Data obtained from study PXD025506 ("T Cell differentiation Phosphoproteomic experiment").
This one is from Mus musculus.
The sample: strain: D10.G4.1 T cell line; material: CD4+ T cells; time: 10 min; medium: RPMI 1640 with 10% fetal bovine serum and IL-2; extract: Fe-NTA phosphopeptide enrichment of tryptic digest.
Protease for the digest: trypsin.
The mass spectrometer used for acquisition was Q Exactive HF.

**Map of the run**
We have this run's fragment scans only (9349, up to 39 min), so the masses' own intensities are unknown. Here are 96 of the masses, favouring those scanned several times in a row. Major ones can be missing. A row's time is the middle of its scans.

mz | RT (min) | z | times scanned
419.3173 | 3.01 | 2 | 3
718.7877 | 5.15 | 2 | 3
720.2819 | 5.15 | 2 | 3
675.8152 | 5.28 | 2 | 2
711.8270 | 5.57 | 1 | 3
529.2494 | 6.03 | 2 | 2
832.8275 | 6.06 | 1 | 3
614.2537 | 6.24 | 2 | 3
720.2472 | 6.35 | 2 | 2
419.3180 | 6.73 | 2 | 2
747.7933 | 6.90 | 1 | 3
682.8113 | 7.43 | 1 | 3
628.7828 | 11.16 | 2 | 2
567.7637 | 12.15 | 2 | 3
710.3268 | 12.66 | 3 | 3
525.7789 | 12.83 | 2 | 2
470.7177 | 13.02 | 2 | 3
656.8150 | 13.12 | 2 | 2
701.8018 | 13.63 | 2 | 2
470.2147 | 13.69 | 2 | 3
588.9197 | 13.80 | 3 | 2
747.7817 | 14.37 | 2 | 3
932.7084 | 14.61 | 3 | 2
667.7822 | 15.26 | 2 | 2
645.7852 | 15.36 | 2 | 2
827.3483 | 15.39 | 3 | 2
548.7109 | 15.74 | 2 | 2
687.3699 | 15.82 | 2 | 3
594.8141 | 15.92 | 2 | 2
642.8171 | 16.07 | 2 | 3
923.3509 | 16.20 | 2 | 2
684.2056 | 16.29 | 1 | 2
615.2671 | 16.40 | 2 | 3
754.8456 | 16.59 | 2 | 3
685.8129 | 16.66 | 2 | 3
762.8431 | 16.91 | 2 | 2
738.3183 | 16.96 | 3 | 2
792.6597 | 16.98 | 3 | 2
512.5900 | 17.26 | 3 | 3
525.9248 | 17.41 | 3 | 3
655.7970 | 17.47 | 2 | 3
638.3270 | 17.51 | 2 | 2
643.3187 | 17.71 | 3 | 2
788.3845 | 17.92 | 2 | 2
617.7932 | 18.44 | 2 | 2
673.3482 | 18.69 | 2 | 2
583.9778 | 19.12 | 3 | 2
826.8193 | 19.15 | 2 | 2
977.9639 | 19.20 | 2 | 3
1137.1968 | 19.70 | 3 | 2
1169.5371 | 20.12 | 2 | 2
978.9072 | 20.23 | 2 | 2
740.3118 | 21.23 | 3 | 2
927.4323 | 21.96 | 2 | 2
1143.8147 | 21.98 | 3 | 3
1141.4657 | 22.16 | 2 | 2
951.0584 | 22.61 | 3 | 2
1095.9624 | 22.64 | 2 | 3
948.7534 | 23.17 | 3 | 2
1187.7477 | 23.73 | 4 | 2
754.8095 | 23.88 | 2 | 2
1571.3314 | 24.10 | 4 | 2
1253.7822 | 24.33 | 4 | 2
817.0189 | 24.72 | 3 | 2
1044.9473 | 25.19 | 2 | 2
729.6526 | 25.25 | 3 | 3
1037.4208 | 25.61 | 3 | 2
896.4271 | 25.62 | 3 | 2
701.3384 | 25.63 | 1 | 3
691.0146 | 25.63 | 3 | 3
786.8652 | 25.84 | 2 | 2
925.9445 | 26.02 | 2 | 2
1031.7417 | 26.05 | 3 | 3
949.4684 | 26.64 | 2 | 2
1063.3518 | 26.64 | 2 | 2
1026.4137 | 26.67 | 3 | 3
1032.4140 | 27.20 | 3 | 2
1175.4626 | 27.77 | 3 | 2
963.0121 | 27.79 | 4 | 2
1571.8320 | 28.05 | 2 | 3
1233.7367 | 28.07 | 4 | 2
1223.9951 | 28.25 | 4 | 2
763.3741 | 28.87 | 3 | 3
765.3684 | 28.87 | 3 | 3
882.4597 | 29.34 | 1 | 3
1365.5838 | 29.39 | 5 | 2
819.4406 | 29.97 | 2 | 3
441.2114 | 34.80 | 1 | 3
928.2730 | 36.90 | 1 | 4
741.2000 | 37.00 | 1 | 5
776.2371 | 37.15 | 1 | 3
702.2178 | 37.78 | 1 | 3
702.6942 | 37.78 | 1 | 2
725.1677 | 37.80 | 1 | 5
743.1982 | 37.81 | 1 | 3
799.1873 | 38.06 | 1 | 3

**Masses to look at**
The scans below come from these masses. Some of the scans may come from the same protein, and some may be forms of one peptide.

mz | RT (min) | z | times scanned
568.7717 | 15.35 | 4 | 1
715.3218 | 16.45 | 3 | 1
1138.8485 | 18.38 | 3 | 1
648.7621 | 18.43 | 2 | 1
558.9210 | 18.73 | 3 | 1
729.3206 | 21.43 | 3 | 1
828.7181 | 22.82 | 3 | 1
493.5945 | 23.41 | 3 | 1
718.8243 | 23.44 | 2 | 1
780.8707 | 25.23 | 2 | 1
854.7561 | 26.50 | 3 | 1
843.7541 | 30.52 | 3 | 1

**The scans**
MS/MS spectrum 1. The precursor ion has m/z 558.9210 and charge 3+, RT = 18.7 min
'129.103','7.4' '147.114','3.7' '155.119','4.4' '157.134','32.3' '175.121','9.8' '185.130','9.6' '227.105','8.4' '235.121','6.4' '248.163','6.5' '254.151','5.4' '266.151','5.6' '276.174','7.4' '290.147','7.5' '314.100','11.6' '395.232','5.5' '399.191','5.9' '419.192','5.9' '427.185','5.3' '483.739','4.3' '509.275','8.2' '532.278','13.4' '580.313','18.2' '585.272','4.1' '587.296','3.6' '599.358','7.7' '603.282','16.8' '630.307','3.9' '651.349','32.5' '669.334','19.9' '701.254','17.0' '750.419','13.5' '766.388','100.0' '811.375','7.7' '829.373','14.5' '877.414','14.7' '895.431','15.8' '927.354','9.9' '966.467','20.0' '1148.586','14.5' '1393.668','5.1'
Annotation: 175.121 -> y(1) +R; 290.147 -> y(2) +D; 419.192 -> y(3) +E; 532.278 -> y(4) +L; 669.334 -> y(5) +H; 766.388 -> y(6) +P; 895.431 -> y(7) +E; 966.467 -> y(8) +A; 483.739 -> y(8)++; 185.130 -> b(2) +AL; 877.414 -> y(7)-H2O; 1148.586 -> y(10)-H3PO4; 157.134 -> a(2); 227.105 -> internal-EP; 235.121 -> internal-PH
Proposed peptide: ALDES(+79.97)LAEPHLEDR (prob. 99%)
From: Protein PML (Pml, Q60953)

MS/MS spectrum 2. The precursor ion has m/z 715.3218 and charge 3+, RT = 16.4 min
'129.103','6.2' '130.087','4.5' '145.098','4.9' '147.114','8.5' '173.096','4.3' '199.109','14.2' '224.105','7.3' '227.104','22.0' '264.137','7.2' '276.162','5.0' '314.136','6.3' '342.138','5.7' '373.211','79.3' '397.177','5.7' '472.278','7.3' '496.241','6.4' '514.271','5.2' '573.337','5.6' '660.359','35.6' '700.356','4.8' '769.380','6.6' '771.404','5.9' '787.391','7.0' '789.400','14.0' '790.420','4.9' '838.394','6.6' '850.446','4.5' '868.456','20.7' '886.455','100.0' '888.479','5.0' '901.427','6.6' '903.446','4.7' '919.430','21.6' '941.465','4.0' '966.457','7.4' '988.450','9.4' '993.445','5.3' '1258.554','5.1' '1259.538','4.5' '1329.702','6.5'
Annotation: 147.114 -> y(1) +K; 373.211 -> y(3) +PE; 472.278 -> y(4) +V; 660.359 -> y(6) +ST; 789.400 -> y(7) +E; 886.455 -> y(8) +P; 129.103 -> y(1)-H2O; 130.087 -> y(1)-NH3; 145.098 -> a(2); 199.109 -> internal-PE-CO; 227.104 -> internal-PE; 314.136 -> internal-PES
Proposed peptide: ATS(+79.97)PPHLDGTSNPESTVPEK (prob. 60%); else ATSPPHLDGTS(+79.97)NPESTVPEK (prob. 15%); else ATSPPHLDGT(+79.97)SNPESTVPEK (prob. 10%)
Localization is not certain.
From: Protein PML (Pml, Q60953)

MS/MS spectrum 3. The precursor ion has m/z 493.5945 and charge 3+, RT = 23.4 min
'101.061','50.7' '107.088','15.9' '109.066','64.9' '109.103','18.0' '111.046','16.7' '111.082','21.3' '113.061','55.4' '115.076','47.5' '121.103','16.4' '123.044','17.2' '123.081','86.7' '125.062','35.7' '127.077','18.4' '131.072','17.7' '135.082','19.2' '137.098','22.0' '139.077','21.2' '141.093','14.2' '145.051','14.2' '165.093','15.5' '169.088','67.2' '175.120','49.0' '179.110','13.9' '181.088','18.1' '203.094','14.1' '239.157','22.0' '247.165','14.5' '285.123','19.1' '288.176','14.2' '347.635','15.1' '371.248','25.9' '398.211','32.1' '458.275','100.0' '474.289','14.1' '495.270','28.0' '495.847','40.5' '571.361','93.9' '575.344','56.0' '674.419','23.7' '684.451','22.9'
Annotation: 175.120 -> y(1) +R; 458.275 -> y(4) +SPV; 571.361 -> y(5) +L; 684.451 -> y(6) +L; 285.123 -> b(3)-H3PO4; 398.211 -> b(4)-H3PO4
Proposed peptide: S(+79.97)QSLPTTLLSPVR (prob. 60%); else SQS(+79.97)LPTTLLSPVR (prob. 35%)
Localization is not certain.
From: Protein ITPRID2 (Itprid2, Q922B9)

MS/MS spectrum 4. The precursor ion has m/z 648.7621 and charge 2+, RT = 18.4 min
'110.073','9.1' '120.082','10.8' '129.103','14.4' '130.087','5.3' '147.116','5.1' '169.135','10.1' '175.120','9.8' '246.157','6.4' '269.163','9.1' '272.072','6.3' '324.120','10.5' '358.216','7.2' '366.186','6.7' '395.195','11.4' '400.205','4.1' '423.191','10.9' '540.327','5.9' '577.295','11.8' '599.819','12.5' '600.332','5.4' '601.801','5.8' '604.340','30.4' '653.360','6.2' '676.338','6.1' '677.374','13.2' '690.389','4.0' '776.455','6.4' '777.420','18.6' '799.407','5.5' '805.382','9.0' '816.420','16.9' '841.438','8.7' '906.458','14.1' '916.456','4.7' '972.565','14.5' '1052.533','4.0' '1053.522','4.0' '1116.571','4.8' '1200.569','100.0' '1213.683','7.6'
Annotation: no assignments
Proposed peptide: none found

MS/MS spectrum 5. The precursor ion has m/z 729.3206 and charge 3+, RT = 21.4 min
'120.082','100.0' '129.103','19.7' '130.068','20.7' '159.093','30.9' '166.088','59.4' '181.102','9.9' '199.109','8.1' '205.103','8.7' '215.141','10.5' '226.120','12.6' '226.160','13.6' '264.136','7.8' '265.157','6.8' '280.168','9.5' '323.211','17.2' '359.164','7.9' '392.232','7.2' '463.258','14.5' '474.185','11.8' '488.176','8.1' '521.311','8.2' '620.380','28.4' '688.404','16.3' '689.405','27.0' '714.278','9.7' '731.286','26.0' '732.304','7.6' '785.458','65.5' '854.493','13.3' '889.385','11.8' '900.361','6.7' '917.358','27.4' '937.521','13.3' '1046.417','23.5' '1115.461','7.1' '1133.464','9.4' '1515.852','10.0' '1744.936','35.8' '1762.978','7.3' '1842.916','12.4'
Annotation: 166.088 -> y(1) +F; 265.157 -> y(2) +V; 463.258 -> y(4) +PT; 688.404 -> y(6) +PK; 785.458 -> y(7) +P; 474.185 -> b(4); 731.286 -> b(6) +QE; 917.358 -> b(7) +W; 1046.417 -> b(8) +E; 854.493 -> y(8)-H3PO4; 226.120 -> b(2)-H2O; 199.109 -> internal-PT; 323.211 -> internal-PPK; 521.311 -> internal-PPKPT; 620.380 -> internal-PPKPTV; 120.082 -> Imm-F; 159.093 -> Imm-W
Proposed peptide: DKDDQEWESTS(+79.97)PPKPTVF (prob. 85%); else DKDDQEWES(+79.97)TSPPKPTVF (prob. 10%)
Localization is not certain.
From: Death-associated protein 1 (Dap, Q91XC8)

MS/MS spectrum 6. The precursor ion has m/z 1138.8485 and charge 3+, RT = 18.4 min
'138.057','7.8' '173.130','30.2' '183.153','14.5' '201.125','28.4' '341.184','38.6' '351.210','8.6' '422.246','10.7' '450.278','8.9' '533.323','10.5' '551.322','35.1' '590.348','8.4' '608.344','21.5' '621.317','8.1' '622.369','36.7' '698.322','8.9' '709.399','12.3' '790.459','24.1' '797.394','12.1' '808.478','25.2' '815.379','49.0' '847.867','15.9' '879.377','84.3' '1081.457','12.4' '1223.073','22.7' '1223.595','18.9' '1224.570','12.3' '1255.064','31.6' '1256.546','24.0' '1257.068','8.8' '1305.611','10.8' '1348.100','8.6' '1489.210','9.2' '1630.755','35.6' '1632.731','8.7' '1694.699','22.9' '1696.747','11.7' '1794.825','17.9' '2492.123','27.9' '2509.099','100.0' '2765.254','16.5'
Annotation: 879.377 -> y(7); 1694.699 -> y(15); 847.867 -> y(15)++; 2509.099 -> y(24); 1255.064 -> y(24)++; 1348.100 -> y(26)++ +SV; 201.125 -> b(2) +TV; 815.379 -> y(7)-CH4SO; 341.184 -> b(4)-H3PO4; 551.322 -> b(6)-H3PO4; 709.399 -> b(8)-H3PO4; 173.130 -> a(2)
Proposed peptide: TVGT(+79.97)PIASVPGSTNTGTVPGSEKDSDPM(+15.99)ETEEK (prob. 85%)
From: 26S proteasome non-ATPase regulatory subunit 1 (Psmd1, Q3TXS7)

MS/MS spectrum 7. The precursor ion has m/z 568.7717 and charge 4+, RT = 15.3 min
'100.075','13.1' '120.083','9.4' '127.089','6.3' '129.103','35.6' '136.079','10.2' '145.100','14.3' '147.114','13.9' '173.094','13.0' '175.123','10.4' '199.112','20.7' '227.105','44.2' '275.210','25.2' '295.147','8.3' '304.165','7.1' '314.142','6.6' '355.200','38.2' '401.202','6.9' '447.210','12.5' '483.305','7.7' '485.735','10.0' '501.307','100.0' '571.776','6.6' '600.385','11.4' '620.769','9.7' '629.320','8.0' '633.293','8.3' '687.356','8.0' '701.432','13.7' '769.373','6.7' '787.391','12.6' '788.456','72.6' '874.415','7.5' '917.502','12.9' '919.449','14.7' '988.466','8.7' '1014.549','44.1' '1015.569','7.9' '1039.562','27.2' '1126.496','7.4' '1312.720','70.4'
Annotation: 147.114 -> y(1) +K; 275.210 -> y(2) +K; 501.307 -> y(4) +PE; 701.432 -> y(6) +TV; 788.456 -> y(7) +S; 917.502 -> y(8) +E; 1014.549 -> y(9) +P; 687.356 -> y(13)++; 173.094 -> b(2) +AT; 129.103 -> y(1)-H2O; 401.202 -> b(8)-H3PO4++; 145.100 -> a(2); 227.105 -> internal-PE; 355.200 -> internal-PEK
Proposed peptide: ATS(+79.97)PPHLDGTSNPESTVPEKK (prob. 85%)
From: Protein PML (Pml, Q60953)

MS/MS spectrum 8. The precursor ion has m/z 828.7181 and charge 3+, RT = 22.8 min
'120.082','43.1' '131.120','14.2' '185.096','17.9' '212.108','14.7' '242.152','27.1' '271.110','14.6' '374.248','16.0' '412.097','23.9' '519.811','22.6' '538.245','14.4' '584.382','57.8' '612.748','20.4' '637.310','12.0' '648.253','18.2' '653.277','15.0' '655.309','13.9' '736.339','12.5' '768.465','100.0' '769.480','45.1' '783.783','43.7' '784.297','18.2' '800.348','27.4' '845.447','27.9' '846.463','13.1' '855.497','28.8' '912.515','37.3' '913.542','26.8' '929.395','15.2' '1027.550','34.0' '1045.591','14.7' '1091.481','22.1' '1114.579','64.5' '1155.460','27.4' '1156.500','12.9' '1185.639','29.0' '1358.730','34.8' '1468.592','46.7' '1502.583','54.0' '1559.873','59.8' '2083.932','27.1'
Annotation: 584.382 -> y(6); 768.465 -> y(8) +PS; 855.497 -> y(9) +S; 912.515 -> y(10) +G; 1027.550 -> y(11) +D; 1114.579 -> y(12) +S; 655.309 -> b(7)-H3PO4; 120.082 -> Imm-F
Proposed peptide: NSS(+79.97)PSISPNTSFASDGSPSPLGGIK (prob. 50%); else NSSPSIS(+79.97)PNTSFASDGSPSPLGGIK (prob. 20%); else NS(+79.97)SPSISPNTSFASDGSPSPLGGIK (prob. 15%)
Localization is not certain.
From: 5'-3' exoribonuclease 2 (Xrn2, Q9DBR1), if the peptide is right

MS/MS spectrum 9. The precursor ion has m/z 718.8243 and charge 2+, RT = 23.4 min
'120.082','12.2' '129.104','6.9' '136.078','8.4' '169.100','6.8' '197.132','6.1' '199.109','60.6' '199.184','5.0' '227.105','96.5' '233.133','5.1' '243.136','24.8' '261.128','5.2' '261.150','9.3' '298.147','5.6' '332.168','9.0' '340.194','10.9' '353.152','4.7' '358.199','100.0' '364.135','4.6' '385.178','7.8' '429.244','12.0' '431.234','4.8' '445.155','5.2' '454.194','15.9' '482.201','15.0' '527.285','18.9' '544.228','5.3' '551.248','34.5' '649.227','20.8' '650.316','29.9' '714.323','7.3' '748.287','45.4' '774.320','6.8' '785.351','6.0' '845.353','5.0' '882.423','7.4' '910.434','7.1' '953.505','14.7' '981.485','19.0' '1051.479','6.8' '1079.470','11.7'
Annotation: 358.199 -> y(3) +PEL; 197.132 -> b(2) +VP; 748.287 -> b(7); 845.353 -> b(8) +P; 243.136 -> y(2)-H2O; 650.316 -> b(7)-H3PO4; 910.434 -> b(9)-H3PO4; 981.485 -> b(10)-H3PO4; 649.227 -> internal-PS(+79.97)PTGE; 136.078 -> Imm-Y
Proposed peptide: VPS(+79.97)PTGEPYAPEL (prob. 75%); else VPSPT(+79.97)GEPYAPEL (prob. 15%)
Localization is not certain.
From: Molybdate-anion transporter (Mfsd5, Q921Y4)

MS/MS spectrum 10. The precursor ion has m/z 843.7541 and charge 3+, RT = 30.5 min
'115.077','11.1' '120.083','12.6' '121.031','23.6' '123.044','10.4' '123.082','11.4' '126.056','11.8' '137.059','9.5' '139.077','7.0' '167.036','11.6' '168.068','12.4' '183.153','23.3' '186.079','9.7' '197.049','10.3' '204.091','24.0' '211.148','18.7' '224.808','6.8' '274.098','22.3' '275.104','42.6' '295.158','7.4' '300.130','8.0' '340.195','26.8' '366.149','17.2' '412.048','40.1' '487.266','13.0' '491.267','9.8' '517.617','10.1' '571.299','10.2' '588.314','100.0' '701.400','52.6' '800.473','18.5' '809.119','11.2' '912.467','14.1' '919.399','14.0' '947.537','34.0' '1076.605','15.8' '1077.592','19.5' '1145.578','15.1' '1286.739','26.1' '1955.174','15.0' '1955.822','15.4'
Annotation: 491.267 -> y(4); 588.314 -> y(5) +P; 701.400 -> y(6) +L; 800.473 -> y(7) +V; 947.537 -> y(8) +F; 1286.739 -> y(11) +PIE; 571.299 -> y(5)-NH3; 919.399 -> b(10)-H3PO4; 1145.578 -> b(12)-H3PO4; 120.083 -> Imm-F
Proposed peptide: S(+79.97)AAGSLSSM(+15.99)ELIPIEFVLPTSQR (prob. 55%); else SAAGS(+79.97)LSSM(+15.99)ELIPIEFVLPTSQR (prob. 20%); else SAAGSLS(+79.97)SM(+15.99)ELIPIEFVLPTSQR (prob. 10%); else SAAGSLSS(+79.97)M(+15.99)ELIPIEFVLPTSQR (prob. 5%)
Localization is not certain.
From: Phosphatidylinositol 4,5-bisphosphate 3-kinase catalytic subunit gamma isoform (Pik3cg, Q9JHG7)

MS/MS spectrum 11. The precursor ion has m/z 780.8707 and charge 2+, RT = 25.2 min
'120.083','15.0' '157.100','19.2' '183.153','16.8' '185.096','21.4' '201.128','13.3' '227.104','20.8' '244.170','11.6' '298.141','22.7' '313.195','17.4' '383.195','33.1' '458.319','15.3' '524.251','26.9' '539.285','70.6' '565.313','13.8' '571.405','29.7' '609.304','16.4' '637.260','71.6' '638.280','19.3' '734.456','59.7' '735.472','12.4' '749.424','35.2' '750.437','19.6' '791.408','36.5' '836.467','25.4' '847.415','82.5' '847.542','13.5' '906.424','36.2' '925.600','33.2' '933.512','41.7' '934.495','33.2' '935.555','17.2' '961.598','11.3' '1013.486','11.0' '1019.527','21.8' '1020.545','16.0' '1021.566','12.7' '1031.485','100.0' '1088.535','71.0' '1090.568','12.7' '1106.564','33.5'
Annotation: 734.456 -> y(6); 847.542 -> y(7) +L; 961.598 -> y(8) +N
Proposed peptide: TSS(+79.97)EDNLYLAVLR (prob. 35%); else TS(+79.97)SEDNLYLAVLR (prob. 30%); else T(+79.97)SSEDNLYLAVLR (prob. 25%)
Localization is not certain.
From: Isoform PLEC-1A of Plectin (Plec, Q9QXS1-3)

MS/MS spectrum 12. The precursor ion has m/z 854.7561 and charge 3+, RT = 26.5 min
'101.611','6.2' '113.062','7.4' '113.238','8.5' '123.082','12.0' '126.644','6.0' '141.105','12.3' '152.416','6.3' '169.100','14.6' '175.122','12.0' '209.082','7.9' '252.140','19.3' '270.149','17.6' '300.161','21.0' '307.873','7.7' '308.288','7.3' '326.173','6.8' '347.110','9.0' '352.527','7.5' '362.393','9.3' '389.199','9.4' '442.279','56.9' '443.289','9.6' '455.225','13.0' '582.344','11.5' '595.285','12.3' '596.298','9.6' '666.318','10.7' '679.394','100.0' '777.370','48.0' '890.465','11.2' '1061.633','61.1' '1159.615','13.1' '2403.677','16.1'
Annotation: 175.122 -> y(1) +R; 442.279 -> y(4) +PAV; 777.370 -> y(7) +PAS(+79.97); 389.199 -> y(7)++; 890.465 -> y(8) +L; 1159.615 -> y(11) +PAT; 300.161 -> b(3) +ADI; 582.344 -> y(6)-H3PO4; 679.394 -> y(7)-H3PO4; 1061.633 -> y(11)-H3PO4; 141.105 -> internal-AP-CO; 169.100 -> internal-AP; 252.140 -> internal-PAT-H2O; 270.149 -> internal-PAT; 455.225 -> internal-PVEE
Proposed peptide: ADIIC(+57.02)FPVEEASAPATLPAS(+79.97)PAVR (prob. 90%)
From: THAP domain-containing protein 7 (Thap7, Q8VCZ3)

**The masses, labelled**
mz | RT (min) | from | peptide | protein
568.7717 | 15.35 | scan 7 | ATS(+79.97)PPHLDGTSNPESTVPEKK | Pml
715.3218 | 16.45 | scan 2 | ATS(+79.97)PPHLDGTSNPESTVPEK (site uncertain) | Pml
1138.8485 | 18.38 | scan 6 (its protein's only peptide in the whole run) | TVGT(+79.97)PIASVPGSTNTGTVPGSEKDSDPM(+15.99)ETEEK | Psmd1 (rests on one peptide)
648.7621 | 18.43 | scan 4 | no label | -
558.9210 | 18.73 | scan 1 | ALDES(+79.97)LAEPHLEDR | Pml
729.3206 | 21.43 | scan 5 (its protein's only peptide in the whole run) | DKDDQEWESTS(+79.97)PPKPTVF (site uncertain) | Dap (rests on one peptide)
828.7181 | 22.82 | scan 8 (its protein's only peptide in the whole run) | NSS(+79.97)PSISPNTSFASDGSPSPLGGIK (only a guess) | Xrn2, if the peptide is right (rests on one peptide)
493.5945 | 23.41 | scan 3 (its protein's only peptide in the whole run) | S(+79.97)QSLPTTLLSPVR (site uncertain) | Itprid2 (rests on one peptide)
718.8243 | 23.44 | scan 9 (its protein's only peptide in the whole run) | VPS(+79.97)PTGEPYAPEL (site uncertain) | Mfsd5 (rests on one peptide)
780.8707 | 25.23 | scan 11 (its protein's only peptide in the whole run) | TSS(+79.97)EDNLYLAVLR (site uncertain) | Plec (rests on one peptide)
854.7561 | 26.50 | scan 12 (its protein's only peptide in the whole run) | ADIIC(+57.02)FPVEEASAPATLPAS(+79.97)PAVR | Thap7 (rests on one peptide)
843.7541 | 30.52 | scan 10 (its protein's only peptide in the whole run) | S(+79.97)AAGSLSSM(+15.99)ELIPIEFVLPTSQR (site uncertain) | Pik3cg (rests on one peptide)

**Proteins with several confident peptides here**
- Scans 1, 2 and 7: 3 peptides of Protein PML (Pml, Q60953). These scans cover residues 526-546 and 605-618 of its 885 residues.